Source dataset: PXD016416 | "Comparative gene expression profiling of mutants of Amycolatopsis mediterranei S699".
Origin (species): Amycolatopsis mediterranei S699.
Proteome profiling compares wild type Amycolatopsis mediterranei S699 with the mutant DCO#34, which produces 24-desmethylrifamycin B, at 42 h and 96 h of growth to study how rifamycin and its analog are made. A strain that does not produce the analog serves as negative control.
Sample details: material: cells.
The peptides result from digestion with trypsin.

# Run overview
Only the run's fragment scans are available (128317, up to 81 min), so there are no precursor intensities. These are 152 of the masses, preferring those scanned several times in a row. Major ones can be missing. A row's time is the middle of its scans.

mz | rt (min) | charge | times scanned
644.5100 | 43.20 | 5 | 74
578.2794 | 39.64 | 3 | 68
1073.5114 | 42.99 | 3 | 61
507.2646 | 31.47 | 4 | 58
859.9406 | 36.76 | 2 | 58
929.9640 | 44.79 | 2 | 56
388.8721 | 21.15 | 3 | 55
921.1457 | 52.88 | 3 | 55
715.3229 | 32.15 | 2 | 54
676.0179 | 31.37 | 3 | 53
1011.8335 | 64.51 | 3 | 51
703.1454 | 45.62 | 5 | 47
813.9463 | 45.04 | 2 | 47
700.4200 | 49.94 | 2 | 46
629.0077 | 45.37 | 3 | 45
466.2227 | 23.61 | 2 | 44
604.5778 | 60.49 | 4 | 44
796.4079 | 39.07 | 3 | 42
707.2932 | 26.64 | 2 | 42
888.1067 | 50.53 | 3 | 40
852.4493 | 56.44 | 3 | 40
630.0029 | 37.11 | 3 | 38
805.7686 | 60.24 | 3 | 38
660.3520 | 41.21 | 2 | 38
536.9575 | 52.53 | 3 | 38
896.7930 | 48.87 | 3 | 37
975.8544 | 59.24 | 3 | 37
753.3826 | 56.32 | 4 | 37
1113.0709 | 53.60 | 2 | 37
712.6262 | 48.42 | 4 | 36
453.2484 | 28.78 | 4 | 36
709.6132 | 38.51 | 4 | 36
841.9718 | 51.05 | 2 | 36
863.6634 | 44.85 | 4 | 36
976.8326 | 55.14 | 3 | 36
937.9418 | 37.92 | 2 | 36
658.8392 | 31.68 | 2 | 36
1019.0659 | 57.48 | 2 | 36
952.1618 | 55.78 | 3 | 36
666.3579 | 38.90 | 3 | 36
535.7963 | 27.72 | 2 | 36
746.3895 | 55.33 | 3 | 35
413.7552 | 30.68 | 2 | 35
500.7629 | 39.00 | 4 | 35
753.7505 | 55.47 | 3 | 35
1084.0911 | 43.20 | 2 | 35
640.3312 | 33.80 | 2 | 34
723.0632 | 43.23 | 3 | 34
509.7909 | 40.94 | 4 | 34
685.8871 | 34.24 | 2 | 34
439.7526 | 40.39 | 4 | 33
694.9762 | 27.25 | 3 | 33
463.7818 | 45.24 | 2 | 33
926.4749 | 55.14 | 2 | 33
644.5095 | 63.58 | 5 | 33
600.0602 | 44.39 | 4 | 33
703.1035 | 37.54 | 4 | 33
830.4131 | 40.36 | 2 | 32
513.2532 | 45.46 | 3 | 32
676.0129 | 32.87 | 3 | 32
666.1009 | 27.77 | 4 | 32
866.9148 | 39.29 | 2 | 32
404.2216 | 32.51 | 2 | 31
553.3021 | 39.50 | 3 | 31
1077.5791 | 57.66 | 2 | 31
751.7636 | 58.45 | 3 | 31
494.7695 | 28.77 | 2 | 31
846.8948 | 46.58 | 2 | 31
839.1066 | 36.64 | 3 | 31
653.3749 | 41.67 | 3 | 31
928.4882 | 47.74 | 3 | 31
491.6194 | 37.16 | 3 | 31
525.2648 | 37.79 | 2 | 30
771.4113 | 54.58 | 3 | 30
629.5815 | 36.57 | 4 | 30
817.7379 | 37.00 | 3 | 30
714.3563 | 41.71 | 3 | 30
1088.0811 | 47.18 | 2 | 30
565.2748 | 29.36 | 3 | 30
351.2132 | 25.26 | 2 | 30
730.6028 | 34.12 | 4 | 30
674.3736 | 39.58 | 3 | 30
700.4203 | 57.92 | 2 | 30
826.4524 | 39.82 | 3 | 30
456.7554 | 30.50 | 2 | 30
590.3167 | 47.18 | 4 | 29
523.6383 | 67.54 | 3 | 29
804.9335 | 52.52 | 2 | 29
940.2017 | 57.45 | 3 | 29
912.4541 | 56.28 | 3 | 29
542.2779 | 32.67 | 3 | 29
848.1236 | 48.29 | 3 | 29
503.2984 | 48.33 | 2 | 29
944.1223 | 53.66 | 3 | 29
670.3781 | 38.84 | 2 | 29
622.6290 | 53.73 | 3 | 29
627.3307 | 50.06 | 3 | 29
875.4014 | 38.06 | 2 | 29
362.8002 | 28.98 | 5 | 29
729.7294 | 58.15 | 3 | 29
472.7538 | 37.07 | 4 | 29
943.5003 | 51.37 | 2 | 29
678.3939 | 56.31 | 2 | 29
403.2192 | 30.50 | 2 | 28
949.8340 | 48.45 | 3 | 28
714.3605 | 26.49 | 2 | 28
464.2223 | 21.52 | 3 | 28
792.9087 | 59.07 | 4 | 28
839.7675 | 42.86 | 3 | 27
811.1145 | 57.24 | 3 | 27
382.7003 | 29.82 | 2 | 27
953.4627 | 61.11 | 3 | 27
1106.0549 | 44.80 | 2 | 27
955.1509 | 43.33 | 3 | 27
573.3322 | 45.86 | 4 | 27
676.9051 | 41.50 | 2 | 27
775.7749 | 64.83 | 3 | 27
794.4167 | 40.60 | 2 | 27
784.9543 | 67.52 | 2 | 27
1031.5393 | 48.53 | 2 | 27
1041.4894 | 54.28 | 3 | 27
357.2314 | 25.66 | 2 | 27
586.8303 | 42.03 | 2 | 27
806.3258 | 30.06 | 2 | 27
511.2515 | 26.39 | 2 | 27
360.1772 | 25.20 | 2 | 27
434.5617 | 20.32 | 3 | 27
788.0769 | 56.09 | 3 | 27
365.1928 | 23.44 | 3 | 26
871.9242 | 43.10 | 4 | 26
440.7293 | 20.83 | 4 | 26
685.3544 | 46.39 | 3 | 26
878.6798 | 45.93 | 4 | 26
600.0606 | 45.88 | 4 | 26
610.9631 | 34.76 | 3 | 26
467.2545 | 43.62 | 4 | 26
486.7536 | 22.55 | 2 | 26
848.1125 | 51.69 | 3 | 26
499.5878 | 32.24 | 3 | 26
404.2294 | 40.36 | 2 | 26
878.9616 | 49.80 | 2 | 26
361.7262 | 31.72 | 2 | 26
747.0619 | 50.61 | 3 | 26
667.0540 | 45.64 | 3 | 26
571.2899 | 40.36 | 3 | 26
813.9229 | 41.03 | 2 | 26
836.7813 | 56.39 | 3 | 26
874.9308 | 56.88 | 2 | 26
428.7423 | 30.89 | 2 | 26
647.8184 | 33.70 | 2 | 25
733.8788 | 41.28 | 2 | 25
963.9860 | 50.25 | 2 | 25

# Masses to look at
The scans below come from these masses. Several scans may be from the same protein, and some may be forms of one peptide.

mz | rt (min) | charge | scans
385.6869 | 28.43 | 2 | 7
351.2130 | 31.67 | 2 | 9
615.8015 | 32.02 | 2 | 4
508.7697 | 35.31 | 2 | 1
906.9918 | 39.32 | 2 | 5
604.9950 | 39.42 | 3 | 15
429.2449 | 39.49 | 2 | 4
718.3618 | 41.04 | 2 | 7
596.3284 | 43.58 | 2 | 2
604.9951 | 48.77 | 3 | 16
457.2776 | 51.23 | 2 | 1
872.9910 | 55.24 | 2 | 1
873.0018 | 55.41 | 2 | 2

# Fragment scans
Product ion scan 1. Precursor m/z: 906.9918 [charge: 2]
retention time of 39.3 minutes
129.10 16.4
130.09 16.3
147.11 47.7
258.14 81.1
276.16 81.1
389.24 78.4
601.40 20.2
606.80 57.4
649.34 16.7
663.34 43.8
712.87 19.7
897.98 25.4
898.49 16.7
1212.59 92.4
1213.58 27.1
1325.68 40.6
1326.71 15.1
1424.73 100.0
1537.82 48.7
Peptide matches:
1. TSTGPADRPLTDIVIEK (90%)
From: Peptidyl-prolyl cis-trans isomerase (RAM_00175, A0A9R0NQ25)
Fragment assignments: 147.11 (y1 +K), 276.16 (y2 +E), 389.24 (y3 +I), 601.40 (y5 +IV), 1212.59 (b12), 606.80 (b12 2+), 1325.68 (b13 +I), 663.34 (b13 2+), 1424.73 (b14 +V), 712.87 (b14 2+), 1537.82 (b15 +I), 129.10 (y1-H2O), 130.09 (y1-NH3), 258.14 (y2-H2O), 897.98 (prec-H2O 2+)

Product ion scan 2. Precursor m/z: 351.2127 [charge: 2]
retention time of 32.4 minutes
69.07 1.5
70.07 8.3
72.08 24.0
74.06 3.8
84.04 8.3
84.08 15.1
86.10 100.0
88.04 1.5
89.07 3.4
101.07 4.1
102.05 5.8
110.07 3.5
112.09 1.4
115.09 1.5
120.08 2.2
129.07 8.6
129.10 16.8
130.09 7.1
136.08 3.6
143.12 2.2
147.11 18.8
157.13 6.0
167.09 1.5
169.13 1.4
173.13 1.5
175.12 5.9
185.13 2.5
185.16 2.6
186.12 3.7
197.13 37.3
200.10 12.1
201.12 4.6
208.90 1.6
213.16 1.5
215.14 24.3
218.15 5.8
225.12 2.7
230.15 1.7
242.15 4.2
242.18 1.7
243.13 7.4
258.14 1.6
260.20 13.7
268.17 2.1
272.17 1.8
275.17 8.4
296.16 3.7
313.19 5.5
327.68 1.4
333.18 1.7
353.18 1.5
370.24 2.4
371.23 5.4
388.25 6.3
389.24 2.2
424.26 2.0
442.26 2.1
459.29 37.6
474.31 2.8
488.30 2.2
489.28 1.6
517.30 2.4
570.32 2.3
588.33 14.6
Peptide matches:
1. LEALGAK (98%)
From: Glyoxalase-like domain-containing protein (RAM_14450, A0A9R0NVG5)
Fragment assignments: 147.11 (y1 +K), 218.15 (y2 +A), 275.17 (y3 +G), 388.25 (y4 +L), 459.29 (y5 +A), 230.15 (y5 2+), 588.33 (y6 +E), 243.13 (b2 +LE), 129.10 (y1-H2O), 130.09 (y1-NH3), 201.12 (y2-NH3), 258.14 (y3-NH3), 370.24 (y4-H2O), 371.23 (y4-NH3), 442.26 (y5-NH3), 570.32 (y6-H2O), 225.12 (b2-H2O), 296.16 (b3-H2O), 215.14 (a2), 101.07 (GA-CO internal), 129.07 (GA internal), 157.13 (AL-CO internal), 185.13 (AL internal), 242.15 (ALG internal), 313.19 (ALGA internal), 84.04 (Imm-E-H2O), 84.08 (Imm-K-NH3), 86.10 (Imm-L/I), 102.05 (Imm-E)

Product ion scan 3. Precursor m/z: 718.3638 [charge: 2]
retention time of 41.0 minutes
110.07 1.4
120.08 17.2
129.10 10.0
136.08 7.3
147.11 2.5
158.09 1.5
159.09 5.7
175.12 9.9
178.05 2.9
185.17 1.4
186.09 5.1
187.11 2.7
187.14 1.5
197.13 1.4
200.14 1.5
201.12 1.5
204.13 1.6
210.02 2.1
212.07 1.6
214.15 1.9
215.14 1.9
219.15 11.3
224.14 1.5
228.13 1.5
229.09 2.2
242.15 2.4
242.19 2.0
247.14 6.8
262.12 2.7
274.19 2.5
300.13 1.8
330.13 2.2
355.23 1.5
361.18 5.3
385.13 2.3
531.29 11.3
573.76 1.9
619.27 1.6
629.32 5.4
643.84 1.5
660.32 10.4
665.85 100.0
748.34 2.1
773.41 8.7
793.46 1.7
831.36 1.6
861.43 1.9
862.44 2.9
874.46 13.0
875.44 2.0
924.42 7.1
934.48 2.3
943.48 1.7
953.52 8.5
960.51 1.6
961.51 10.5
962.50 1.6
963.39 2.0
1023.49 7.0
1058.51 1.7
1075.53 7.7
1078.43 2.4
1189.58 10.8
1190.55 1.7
Peptide matches:
1. VFNNSTIEGLADR (99%)
From: LytR/CpsA/Psr regulator C-terminal domain-containing protein (RAM_43970, A0A9R0UDS9)
Fragment assignments: 175.12 (y1 +R), 531.29 (y5), 660.32 (y6 +E), 773.41 (y7 +I), 874.46 (y8 +T), 961.51 (y9 +S), 1189.58 (y11 +NN), 247.14 (b2 +VF), 361.18 (b3 +N), 1075.53 (b10), 158.09 (y1-NH3), 943.48 (y9-H2O), 1058.51 (b10-NH3), 219.15 (a2), 242.15 (GLA internal), 120.08 (Imm-F)

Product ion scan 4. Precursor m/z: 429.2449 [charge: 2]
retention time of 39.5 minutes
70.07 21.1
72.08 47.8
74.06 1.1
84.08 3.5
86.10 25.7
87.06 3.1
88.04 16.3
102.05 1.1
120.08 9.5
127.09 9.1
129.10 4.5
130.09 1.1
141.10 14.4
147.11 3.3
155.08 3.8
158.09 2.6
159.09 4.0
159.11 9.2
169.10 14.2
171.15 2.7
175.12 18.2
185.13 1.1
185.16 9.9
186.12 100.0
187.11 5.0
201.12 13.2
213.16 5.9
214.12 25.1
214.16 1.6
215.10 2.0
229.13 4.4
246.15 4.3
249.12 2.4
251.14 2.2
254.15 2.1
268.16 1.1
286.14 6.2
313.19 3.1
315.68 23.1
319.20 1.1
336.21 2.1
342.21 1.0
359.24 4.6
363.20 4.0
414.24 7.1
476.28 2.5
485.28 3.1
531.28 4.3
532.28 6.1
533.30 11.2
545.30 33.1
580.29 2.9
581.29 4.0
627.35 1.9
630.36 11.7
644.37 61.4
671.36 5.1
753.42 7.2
Peptide matches:
1. NVVDAIAR (98%)
From: Peptidyl-prolyl cis-trans isomerase (RAM_00175, A0A9R0NQ25)
Fragment assignments: 175.12 (y1 +R), 246.15 (y2 +A), 359.24 (y3 +I), 545.30 (y5 +DA), 644.37 (y6 +V), 214.12 (b2 +NV), 313.19 (b3 +V), 158.09 (y1-NH3), 229.13 (y2-NH3), 342.21 (y3-NH3), 627.35 (y6-NH3), 87.06 (a1), 186.12 (a2), 185.13 (AI internal), 187.11 (VD-CO internal), 215.10 (VD internal), 286.14 (VDA internal), 72.08 (Imm-V), 86.10 (Imm-L/I), 88.04 (Imm-D)

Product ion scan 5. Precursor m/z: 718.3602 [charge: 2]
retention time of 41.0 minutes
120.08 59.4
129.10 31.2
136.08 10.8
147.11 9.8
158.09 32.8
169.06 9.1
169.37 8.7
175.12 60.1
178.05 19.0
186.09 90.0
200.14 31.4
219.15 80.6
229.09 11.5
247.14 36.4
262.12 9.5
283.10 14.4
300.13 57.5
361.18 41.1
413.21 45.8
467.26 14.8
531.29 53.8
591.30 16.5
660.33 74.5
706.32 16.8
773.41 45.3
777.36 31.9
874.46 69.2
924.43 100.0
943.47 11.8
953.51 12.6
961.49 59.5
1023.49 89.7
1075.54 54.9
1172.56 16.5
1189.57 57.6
Same precursor as scan 3 and at about the same time. Shared peaks include that scan's b10, y1, y5, y6, y7, y8, y9 and y11.
Peptide matches:
1. VFNNSTIEGLADR (99%)
From: LytR/CpsA/Psr regulator C-terminal domain-containing protein (RAM_43970, A0A9R0UDS9)
Fragment assignments: 175.12 (y1 +R), 531.29 (y5), 660.33 (y6 +E), 773.41 (y7 +I), 874.46 (y8 +T), 961.49 (y9 +S), 1189.57 (y11 +NN), 247.14 (b2 +VF), 361.18 (b3 +N), 1075.54 (b10), 158.09 (y1-NH3), 1172.56 (y11-NH3), 219.15 (a2), 229.09 (NN internal), 262.12 (FN internal), 120.08 (Imm-F)

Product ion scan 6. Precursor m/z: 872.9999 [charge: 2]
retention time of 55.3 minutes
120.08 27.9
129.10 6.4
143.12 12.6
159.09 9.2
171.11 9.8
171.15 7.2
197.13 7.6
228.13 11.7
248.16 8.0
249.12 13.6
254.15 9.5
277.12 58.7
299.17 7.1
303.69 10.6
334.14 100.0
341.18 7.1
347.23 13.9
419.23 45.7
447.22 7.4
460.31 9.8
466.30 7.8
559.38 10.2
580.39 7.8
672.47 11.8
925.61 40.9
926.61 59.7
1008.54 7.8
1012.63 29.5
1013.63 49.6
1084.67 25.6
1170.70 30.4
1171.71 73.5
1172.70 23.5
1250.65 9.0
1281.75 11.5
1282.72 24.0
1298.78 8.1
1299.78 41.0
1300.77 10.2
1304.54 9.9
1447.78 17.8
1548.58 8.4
Peptide matches:
1. FEGIQSASPGVIVIVTK (99%)
From: LytR/CpsA/Psr regulator C-terminal domain-containing protein (RAM_43970, A0A9R0UDS9)
Fragment assignments: 248.16 (y2 +TK), 347.23 (y3 +V), 460.31 (y4 +I), 559.38 (y5 +V), 672.47 (y6 +I), 925.61 (y9 +PGV), 1012.63 (y10 +S), 1170.70 (y12 +SA), 1298.78 (y13 +Q), 277.12 (b2 +FE), 334.14 (b3 +G), 447.22 (b4 +I), 129.10 (y1-H2O), 1281.75 (y13-NH3), 249.12 (a2), 419.23 (a4), 143.12 (GI-CO internal), 171.11 (GI internal), 254.15 (PGV internal), 299.17 (GIQ internal), 341.18 (SPGV internal), 466.30 (PGVIV internal), 120.08 (Imm-F)

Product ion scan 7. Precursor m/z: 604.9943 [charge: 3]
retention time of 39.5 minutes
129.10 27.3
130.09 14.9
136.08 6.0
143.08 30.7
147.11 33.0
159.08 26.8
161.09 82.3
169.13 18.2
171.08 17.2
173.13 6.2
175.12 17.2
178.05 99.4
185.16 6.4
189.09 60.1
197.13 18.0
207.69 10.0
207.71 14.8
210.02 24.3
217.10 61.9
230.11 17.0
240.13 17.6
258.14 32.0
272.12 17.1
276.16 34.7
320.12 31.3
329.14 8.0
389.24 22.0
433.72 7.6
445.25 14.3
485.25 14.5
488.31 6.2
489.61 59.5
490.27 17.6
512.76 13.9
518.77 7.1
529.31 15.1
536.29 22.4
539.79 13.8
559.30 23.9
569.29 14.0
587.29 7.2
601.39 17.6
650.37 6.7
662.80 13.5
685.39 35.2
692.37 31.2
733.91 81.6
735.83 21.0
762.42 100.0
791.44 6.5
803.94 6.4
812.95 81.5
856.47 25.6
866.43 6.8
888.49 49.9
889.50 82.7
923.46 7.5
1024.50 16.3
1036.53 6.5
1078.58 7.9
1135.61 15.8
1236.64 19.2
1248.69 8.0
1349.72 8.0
Same neutral mass as scan 1, in a different charge state and at about the same time. Recurring here: that scan's y1, y2, y3 and y5.
Peptide matches:
1. TSTGPADRPLTDIVIEK (99%)
From: Peptidyl-prolyl cis-trans isomerase (RAM_00175, A0A9R0NQ25)
Fragment assignments: 147.11 (y1 +K), 276.16 (y2 +E), 389.24 (y3 +I), 488.31 (y4 +V), 601.39 (y5 +I), 685.39 (y12 2+), 733.91 (y13 2+ +P), 762.42 (y14 2+ +G), 812.95 (y15 2+ +T), 856.47 (y16 2+ +S), 189.09 (b2 +TS), 129.10 (y1-H2O), 130.09 (y1-NH3), 258.14 (y2-H2O), 803.94 (y15-H2O 2+), 171.08 (b2-H2O), 272.12 (b3-H2O), 329.14 (b4-H2O), 161.09 (a2), 159.08 (TG internal)

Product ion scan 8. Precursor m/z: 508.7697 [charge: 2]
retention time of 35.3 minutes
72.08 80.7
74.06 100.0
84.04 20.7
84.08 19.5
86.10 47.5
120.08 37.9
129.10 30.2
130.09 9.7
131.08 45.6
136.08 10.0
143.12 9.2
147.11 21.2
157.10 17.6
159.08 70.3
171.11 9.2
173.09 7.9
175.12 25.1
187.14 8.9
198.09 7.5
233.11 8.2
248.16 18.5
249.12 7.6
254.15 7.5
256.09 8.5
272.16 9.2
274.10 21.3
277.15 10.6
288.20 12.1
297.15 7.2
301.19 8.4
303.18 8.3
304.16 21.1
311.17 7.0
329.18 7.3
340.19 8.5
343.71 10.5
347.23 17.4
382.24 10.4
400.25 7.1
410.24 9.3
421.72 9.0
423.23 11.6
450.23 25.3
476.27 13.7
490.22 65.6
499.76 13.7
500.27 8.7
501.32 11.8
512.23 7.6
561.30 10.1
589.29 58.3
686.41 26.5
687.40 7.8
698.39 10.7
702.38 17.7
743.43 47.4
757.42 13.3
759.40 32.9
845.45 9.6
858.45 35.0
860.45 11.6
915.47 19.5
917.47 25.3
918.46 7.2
Peptide matches:
1. VGTGLVGEER (90%)
From: Glyoxalase-like domain-containing protein (RAM_14450, A0A9R0NVG5)
Fragment assignments: 175.12 (y1 +R), 304.16 (y2 +E), 490.22 (y4 +GE), 589.29 (y5 +V), 702.38 (y6 +L), 759.40 (y7 +G), 860.45 (y8 +T), 917.47 (y9 +G), 157.10 (b2 +VG), 421.72 (y8-H2O 2+), 450.23 (y9-H2O 2+), 297.15 (b4-H2O), 410.24 (b5-H2O), 129.10 (a2), 499.76 (prec-H2O 2+), 254.15 (TGL-H2O internal), 272.16 (TGL internal), 329.18 (GTGL internal), 72.08 (Imm-V), 74.06 (Imm-T), 84.04 (Imm-E-H2O), 86.10 (Imm-L/I)

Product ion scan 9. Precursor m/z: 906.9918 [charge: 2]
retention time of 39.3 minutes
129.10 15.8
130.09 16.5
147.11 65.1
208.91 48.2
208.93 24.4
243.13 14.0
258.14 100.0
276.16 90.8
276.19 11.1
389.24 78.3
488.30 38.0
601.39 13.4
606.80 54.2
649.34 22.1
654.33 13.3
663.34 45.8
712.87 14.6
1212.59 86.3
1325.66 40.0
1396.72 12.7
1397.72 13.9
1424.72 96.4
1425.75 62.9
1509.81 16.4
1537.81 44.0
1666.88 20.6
The same precursor as scan 1 and at about the same time. Recurring here: scan 1's b13 2+, b14, b14 2+, b15, y1, y2, y3 and y5.
Peptide matches:
1. TSTGPADRPLTDIVIEK (90%)
From: Peptidyl-prolyl cis-trans isomerase (RAM_00175, A0A9R0NQ25)
Fragment assignments: 147.11 (y1 +K), 276.16 (y2 +E), 389.24 (y3 +I), 488.30 (y4 +V), 601.39 (y5 +I), 1212.59 (b12), 606.80 (b12 2+), 1325.66 (b13 +I), 663.34 (b13 2+), 1424.72 (b14 +V), 712.87 (b14 2+), 1537.81 (b15 +I), 1666.88 (b16 +E), 129.10 (y1-H2O), 130.09 (y1-NH3), 258.14 (y2-H2O), 654.33 (b13-H2O 2+), 243.13 (IE internal)

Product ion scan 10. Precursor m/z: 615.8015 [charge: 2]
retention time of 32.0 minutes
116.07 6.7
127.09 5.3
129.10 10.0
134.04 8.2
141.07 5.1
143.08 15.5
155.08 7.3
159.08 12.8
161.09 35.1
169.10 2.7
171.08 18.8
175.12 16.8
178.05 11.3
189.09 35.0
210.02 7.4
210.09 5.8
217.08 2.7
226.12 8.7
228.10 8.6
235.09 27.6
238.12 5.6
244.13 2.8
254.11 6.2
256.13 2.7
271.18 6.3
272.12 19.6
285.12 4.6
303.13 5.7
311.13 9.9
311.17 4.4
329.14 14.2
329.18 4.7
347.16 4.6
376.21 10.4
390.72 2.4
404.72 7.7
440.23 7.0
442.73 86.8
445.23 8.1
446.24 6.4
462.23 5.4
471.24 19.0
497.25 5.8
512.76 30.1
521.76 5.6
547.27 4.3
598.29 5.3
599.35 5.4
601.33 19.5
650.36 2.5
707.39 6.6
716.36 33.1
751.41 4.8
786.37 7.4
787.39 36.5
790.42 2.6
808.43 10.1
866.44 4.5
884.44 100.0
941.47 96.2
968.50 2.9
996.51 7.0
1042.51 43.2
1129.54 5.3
Compared with scan 7, this peptide measures about 582.37 Da lighter. Shared peaks include scan 7's b2. Moved by the same mass, divided by the ion's charge: scan 7's y13 2+ to 442.73 (y8 2+ here), y14 2+ to 471.24 (y9 2+ here), y15 2+ to 521.76 (y10 2+ here).
Peptide matches:
1. TSTGPADRPLTD (99%)
From: Peptidyl-prolyl cis-trans isomerase (RAM_00175, A0A9R0NQ25)
Fragment assignments: 134.04 (y1 +D), 235.09 (y2 +T), 445.23 (y4 +PL), 601.33 (y5 +R), 716.36 (y6 +D), 787.39 (y7 +A), 884.44 (y8 +P), 442.73 (y8 2+), 941.47 (y9 +G), 471.24 (y9 2+), 1042.51 (y10 +T), 521.76 (y10 2+), 1129.54 (y11 +S), 189.09 (b2 +TS), 347.16 (b4 +TG), 786.37 (b8), 996.51 (b10 +PL), 217.08 (y2-H2O), 866.44 (y8-H2O), 462.23 (y9-H2O 2+), 512.76 (y10-H2O 2+), 171.08 (b2-H2O), 272.12 (b3-H2O), 329.14 (b4-H2O), 161.09 (a2), 127.09 (GP-CO internal), 141.07 (TG-H2O internal), 155.08 (GP internal), 159.08 (TG internal), 169.10 (PA internal), 226.12 (GPA internal), 238.12 (TGP-H2O internal), 256.13 (TGP internal), 440.23 (PADR internal), 650.36 (PADRPL internal)

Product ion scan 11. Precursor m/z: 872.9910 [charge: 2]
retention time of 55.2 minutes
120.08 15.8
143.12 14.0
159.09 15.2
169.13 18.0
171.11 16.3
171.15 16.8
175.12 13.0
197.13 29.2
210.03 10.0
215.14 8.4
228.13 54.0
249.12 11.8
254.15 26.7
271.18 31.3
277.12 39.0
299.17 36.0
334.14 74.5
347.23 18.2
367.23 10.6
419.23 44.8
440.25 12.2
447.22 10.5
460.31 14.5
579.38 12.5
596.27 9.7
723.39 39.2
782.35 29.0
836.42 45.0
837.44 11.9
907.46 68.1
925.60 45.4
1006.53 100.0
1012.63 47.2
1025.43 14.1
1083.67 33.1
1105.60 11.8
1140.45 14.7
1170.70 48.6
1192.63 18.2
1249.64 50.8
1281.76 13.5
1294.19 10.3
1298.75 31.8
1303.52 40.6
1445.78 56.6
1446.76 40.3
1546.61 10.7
The same precursor as scan 6 and at about the same time. Recurring here: scan 6's b2, b3, b4, y3, y4, y9, y10 and y12.
Peptide matches:
1. FEGIQSASPGVIVIVTK (90%)
From: LytR/CpsA/Psr regulator C-terminal domain-containing protein (RAM_43970, A0A9R0UDS9)
Fragment assignments: 347.23 (y3 +VTK), 460.31 (y4 +I), 925.60 (y9), 1012.63 (y10 +S), 1083.67 (y11 +A), 1170.70 (y12 +S), 1298.75 (y13 +Q), 277.12 (b2 +FE), 334.14 (b3 +G), 447.22 (b4 +I), 1281.76 (y13-NH3), 249.12 (a2), 419.23 (a4), 254.15 (PGV internal), 367.23 (PGVI internal), 579.38 (PGVIVI internal), 120.08 (Imm-F)
Likely co-fragmented peptide: GLGAPVGSVVAGSAAFVER/2 at m/z 872.48, with 171.11 (b2), 175.12 (y1), 228.13 (b3), 299.17 (b4), 836.42 (y8), 907.46 (y9), 1006.53 (y10), 1192.63 (y12), 1249.64 (y13)

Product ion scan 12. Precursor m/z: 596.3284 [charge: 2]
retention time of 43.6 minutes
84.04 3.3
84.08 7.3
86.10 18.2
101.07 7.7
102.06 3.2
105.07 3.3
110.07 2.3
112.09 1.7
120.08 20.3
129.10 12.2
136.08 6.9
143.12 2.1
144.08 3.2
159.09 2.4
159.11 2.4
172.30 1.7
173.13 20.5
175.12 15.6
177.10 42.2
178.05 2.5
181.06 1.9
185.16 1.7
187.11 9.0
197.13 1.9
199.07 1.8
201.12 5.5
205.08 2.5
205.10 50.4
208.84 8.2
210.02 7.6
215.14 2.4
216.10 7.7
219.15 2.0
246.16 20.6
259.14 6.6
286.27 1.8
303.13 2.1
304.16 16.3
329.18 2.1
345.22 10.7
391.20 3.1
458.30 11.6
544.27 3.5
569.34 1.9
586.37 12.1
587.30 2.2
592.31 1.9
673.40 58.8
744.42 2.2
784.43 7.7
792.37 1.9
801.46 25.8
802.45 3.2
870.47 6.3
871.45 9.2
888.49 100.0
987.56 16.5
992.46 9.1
Peptide matches:
1. GFVSQSQLVAR (99%)
From: General stress protein 17M-like domain-containing protein (RAM_09165, A0A9R0NTC2)
Fragment assignments: 175.12 (y1 +R), 246.16 (y2 +A), 345.22 (y3 +V), 458.30 (y4 +L), 586.37 (y5 +Q), 673.40 (y6 +S), 801.46 (y7 +Q), 888.49 (y8 +S), 987.56 (y9 +V), 205.10 (b2 +GF), 304.16 (b3 +V), 391.20 (b4 +S), 569.34 (y5-NH3), 784.43 (y7-NH3), 870.47 (y8-H2O), 871.45 (y8-NH3), 177.10 (a2), 159.11 (VS-CO internal), 187.11 (VS internal), 216.10 (SQ internal), 303.13 (SQS internal), 329.18 (SQL internal), 84.04 (Imm-Q-NH3), 86.10 (Imm-L/I), 101.07 (Imm-Q), 112.09 (Imm-R-NH3), 120.08 (Imm-F)

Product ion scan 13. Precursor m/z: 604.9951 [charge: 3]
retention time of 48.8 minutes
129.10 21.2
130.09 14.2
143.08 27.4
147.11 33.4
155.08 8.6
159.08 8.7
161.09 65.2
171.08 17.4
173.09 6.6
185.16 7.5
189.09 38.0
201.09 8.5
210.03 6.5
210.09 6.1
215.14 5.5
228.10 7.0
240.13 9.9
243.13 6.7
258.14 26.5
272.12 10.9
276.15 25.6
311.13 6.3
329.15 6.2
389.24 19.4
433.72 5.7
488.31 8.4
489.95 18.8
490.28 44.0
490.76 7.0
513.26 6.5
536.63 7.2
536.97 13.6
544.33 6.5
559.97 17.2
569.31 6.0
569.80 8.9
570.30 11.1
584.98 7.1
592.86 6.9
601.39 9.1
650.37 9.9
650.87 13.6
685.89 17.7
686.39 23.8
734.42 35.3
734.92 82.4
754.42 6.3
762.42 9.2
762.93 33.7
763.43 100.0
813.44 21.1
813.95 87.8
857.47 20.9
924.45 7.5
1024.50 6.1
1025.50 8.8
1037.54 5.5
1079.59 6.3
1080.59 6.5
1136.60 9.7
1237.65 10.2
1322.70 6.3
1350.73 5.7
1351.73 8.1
Same precursor as scan 7, but 9 min later. Shared peaks include that scan's b2, y1, y2, y3, y4, y5 and y14 2+.
Peptide matches:
1. TSTGPADRPLTDIVIEK (90%)
From: Peptidyl-prolyl cis-trans isomerase (RAM_00175, A0A9R0NQ25)
Fragment assignments: 147.11 (y1 +K), 276.15 (y2 +E), 389.24 (y3 +I), 488.31 (y4 +V), 601.39 (y5 +I), 762.42 (y14 2+), 189.09 (b2 +TS), 129.10 (y1-H2O), 130.09 (y1-NH3), 258.14 (y2-H2O), 171.08 (b2-H2O), 272.12 (b3-H2O), 329.15 (b4-H2O), 161.09 (a2)

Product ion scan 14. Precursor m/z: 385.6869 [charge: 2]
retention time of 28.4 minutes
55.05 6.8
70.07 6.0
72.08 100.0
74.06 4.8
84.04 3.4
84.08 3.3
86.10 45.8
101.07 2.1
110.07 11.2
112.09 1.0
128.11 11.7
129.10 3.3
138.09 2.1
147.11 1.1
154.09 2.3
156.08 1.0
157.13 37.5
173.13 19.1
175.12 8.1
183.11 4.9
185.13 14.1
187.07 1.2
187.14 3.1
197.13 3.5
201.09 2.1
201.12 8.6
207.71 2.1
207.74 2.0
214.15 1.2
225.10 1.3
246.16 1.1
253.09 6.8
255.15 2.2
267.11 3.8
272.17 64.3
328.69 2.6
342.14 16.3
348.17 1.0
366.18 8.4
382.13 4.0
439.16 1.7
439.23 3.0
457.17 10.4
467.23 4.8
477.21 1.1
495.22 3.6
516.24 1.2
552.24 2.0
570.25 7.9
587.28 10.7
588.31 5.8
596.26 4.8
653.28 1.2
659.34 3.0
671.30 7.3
Peptide matches:
1. VTIDHEG (95%)
From: Peptidyl-prolyl cis-trans isomerase (RAM_00175, A0A9R0NQ25)
Fragment assignments: 342.14 (y3 +HEG), 457.17 (y4 +D), 570.25 (y5 +I), 671.30 (y6 +T), 201.12 (b2 +VT), 187.07 (y2-H2O), 552.24 (y5-H2O), 653.28 (y6-H2O), 183.11 (b2-H2O), 173.13 (a2), 225.10 (DH-CO internal), 253.09 (DH internal), 267.11 (HE internal), 366.18 (IDH internal), 382.13 (DHE internal), 467.23 (TIDH internal), 495.22 (IDHE internal), 72.08 (Imm-V), 74.06 (Imm-T), 84.04 (Imm-E-H2O), 86.10 (Imm-L/I), 110.07 (Imm-H)

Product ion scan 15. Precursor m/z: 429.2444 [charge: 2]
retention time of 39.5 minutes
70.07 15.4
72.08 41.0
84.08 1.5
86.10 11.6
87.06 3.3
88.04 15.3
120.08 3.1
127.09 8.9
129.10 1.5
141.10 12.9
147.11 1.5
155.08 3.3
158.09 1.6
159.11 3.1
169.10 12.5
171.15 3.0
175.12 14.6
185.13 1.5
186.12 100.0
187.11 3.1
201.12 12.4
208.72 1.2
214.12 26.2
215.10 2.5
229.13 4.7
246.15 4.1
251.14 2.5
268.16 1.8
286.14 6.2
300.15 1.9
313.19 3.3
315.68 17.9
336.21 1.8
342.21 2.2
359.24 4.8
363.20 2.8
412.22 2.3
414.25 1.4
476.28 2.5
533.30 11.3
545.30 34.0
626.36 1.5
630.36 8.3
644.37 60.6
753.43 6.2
The same precursor as scan 4 and at about the same time. The peaks in common include that scan's b2, b3, y1, y2, y3, y5 and y6.
Peptide matches:
1. NVVDAIAR (99%)
From: Peptidyl-prolyl cis-trans isomerase (RAM_00175, A0A9R0NQ25)
Fragment assignments: 175.12 (y1 +R), 246.15 (y2 +A), 359.24 (y3 +I), 545.30 (y5 +DA), 644.37 (y6 +V), 214.12 (b2 +NV), 313.19 (b3 +V), 158.09 (y1-NH3), 229.13 (y2-NH3), 342.21 (y3-NH3), 626.36 (y6-H2O), 87.06 (a1), 186.12 (a2), 185.13 (AI internal), 187.11 (VD-CO internal), 215.10 (VD internal), 286.14 (VDA internal), 300.15 (DAI internal), 72.08 (Imm-V), 86.10 (Imm-L/I), 88.04 (Imm-D)

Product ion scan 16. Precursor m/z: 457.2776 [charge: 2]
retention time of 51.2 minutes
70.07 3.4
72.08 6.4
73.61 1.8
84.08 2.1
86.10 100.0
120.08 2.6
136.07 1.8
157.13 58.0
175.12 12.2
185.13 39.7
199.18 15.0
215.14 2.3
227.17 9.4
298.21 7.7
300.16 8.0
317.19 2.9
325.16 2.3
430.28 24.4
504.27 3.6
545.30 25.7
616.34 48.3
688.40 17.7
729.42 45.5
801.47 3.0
Peptide matches:
1. ALLADLAAR (99%)
From: General stress protein 17M-like domain-containing protein (RAM_09165, A0A9R0NTC2)
Fragment assignments: 175.12 (y1 +R), 317.19 (y3 +AA), 430.28 (y4 +L), 545.30 (y5 +D), 616.34 (y6 +A), 729.42 (y7 +L), 185.13 (b2 +AL), 298.21 (b3 +L), 157.13 (a2), 199.18 (LL-CO internal), 227.17 (LL internal), 300.16 (LAD internal), 86.10 (Imm-L/I)

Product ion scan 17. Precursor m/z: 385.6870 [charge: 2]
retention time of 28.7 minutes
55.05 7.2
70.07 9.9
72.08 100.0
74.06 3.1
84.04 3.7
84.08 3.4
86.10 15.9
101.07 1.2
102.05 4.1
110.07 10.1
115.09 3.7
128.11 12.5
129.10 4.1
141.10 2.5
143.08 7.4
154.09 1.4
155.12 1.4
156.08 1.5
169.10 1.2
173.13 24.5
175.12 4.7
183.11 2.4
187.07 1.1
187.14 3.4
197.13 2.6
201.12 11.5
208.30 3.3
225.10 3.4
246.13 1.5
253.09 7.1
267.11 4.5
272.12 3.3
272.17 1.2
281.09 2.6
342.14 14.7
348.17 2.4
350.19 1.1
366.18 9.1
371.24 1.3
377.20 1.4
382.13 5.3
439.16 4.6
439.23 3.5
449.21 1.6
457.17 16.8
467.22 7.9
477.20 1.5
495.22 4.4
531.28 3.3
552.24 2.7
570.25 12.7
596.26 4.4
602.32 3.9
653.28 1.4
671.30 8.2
Same precursor as scan 14 and at about the same time. Recurring here: that scan's b2, y3, y4, y5 and y6.
Peptide matches:
1. VTIDHEG (95%)
From: Peptidyl-prolyl cis-trans isomerase (RAM_00175, A0A9R0NQ25)
Fragment assignments: 342.14 (y3 +HEG), 457.17 (y4 +D), 570.25 (y5 +I), 671.30 (y6 +T), 201.12 (b2 +VT), 187.07 (y2-H2O), 439.16 (y4-H2O), 552.24 (y5-H2O), 653.28 (y6-H2O), 183.11 (b2-H2O), 173.13 (a2), 225.10 (DH-CO internal), 253.09 (DH internal), 267.11 (HE internal), 366.18 (IDH internal), 382.13 (DHE internal), 467.22 (TIDH internal), 495.22 (IDHE internal), 72.08 (Imm-V), 74.06 (Imm-T), 84.04 (Imm-E-H2O), 86.10 (Imm-L/I), 102.05 (Imm-E), 110.07 (Imm-H)

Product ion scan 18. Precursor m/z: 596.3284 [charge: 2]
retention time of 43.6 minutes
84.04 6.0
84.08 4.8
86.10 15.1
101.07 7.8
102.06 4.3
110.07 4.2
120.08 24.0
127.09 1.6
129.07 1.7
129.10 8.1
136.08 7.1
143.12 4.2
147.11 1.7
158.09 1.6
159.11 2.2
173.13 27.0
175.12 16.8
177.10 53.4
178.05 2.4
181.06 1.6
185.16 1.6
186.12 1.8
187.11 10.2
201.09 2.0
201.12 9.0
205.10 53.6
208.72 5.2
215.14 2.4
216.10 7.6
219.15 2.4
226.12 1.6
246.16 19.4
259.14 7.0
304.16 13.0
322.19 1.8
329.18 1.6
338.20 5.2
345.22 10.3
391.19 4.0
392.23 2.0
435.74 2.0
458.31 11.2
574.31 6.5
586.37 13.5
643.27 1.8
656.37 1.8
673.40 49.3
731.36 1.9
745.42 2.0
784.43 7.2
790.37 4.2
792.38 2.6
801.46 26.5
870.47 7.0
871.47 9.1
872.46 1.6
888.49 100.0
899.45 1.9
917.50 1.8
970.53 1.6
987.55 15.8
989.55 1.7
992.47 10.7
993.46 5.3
Same precursor as scan 12 and at about the same time. Recurring here: that scan's y2, y3, y4, y5, y6, y7, y8 and y9.
Peptide matches:
1. GFVSQSQLVAR (99%)
From: General stress protein 17M-like domain-containing protein (RAM_09165, A0A9R0NTC2)
Fragment assignments: 175.12 (y1 +R), 246.16 (y2 +A), 345.22 (y3 +V), 458.31 (y4 +L), 586.37 (y5 +Q), 673.40 (y6 +S), 801.46 (y7 +Q), 888.49 (y8 +S), 987.55 (y9 +V), 205.10 (b2 +GF), 304.16 (b3 +V), 391.19 (b4 +S), 158.09 (y1-NH3), 656.37 (y6-NH3), 784.43 (y7-NH3), 392.23 (y7-H2O 2+), 871.47 (y8-NH3), 435.74 (y8-H2O 2+), 970.53 (y9-NH3), 177.10 (a2), 159.11 (VS-CO internal), 187.11 (VS internal), 216.10 (SQ internal), 329.18 (SQL internal), 84.04 (Imm-Q-NH3), 86.10 (Imm-L/I), 101.07 (Imm-Q), 120.08 (Imm-F)

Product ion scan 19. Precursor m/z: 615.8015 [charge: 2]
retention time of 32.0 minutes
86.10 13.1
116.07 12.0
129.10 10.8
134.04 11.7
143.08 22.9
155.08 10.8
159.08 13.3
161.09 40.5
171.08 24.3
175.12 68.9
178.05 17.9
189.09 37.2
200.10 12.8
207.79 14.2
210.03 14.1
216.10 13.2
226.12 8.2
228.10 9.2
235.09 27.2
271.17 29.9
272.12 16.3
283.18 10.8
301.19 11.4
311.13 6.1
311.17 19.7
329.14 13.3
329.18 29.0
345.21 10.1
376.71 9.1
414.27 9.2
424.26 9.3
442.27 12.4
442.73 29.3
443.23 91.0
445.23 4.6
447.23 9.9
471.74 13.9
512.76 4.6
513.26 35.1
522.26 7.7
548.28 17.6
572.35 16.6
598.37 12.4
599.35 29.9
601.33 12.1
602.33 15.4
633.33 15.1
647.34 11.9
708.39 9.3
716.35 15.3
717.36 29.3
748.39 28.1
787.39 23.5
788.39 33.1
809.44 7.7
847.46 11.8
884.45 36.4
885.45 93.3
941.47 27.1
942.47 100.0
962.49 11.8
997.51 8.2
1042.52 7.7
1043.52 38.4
Same precursor as scan 10 and at about the same time. Shared peaks include that scan's y2, y4, y5, y6, y7, y8, y8 2+ and y9.
Peptide matches:
1. TSTGPADRPLTD (99%)
From: Peptidyl-prolyl cis-trans isomerase (RAM_00175, A0A9R0NQ25)
Fragment assignments: 134.04 (y1 +D), 235.09 (y2 +T), 445.23 (y4 +PL), 601.33 (y5 +R), 716.35 (y6 +D), 787.39 (y7 +A), 884.45 (y8 +P), 442.73 (y8 2+), 941.47 (y9 +G), 189.09 (b2 +TS), 512.76 (y10-H2O 2+), 171.08 (b2-H2O), 272.12 (b3-H2O), 329.14 (b4-H2O), 161.09 (a2), 226.12 (GPA internal), 86.10 (Imm-L/I)

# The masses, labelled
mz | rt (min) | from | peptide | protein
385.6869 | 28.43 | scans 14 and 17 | VTIDHEG | Peptidyl-prolyl cis-trans isomerase (A0A9R0NQ25)
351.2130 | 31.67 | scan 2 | LEALGAK | Glyoxalase-like domain-containing protein (A0A9R0NVG5)
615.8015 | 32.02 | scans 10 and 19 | TSTGPADRPLTD | Peptidyl-prolyl cis-trans isomerase (A0A9R0NQ25)
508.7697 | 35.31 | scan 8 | VGTGLVGEER | Glyoxalase-like domain-containing protein (A0A9R0NVG5)
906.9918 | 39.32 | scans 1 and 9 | TSTGPADRPLTDIVIEK | Peptidyl-prolyl cis-trans isomerase (A0A9R0NQ25)
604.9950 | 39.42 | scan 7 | TSTGPADRPLTDIVIEK | Peptidyl-prolyl cis-trans isomerase (A0A9R0NQ25)
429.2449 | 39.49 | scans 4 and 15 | NVVDAIAR | Peptidyl-prolyl cis-trans isomerase (A0A9R0NQ25)
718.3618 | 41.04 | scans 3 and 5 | VFNNSTIEGLADR | LytR/CpsA/Psr regulator C-terminal domain-containing protein (A0A9R0UDS9)
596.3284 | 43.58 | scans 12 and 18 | GFVSQSQLVAR | General stress protein 17M-like domain-containing protein (A0A9R0NTC2)
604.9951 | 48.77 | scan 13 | TSTGPADRPLTDIVIEK | Peptidyl-prolyl cis-trans isomerase (A0A9R0NQ25)
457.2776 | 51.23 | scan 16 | ALLADLAAR | General stress protein 17M-like domain-containing protein (A0A9R0NTC2)
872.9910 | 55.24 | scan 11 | FEGIQSASPGVIVIVTK | LytR/CpsA/Psr regulator C-terminal domain-containing protein (A0A9R0UDS9)
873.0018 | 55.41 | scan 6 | FEGIQSASPGVIVIVTK | LytR/CpsA/Psr regulator C-terminal domain-containing protein (A0A9R0UDS9)

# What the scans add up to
- Scans 1, 4, 7, 9, 10, 13, 14, 15, 17 and 19: 4 peptides of Peptidyl-prolyl cis-trans isomerase (RAM_00175, A0A9R0NQ25). These scans cover residues 140-171 of its 171 residues.
- Scans 2 and 8: 2 peptides of Glyoxalase-like domain-containing protein (RAM_14450, A0A9R0NVG5). These scans cover residues 69-78 and 89-95 of its 123 residues.
- Scans 3, 5, 6 and 11: 2 peptides of LytR/CpsA/Psr regulator C-terminal domain-containing protein (RAM_43970, A0A9R0UDS9). These scans cover residues 112-124 and 179-195 of its 204 residues.
- Scans 12, 16 and 18: 2 peptides of General stress protein 17M-like domain-containing protein (RAM_09165, A0A9R0NTC2). These scans cover residues 135-145 and 161-169 of its 174 residues.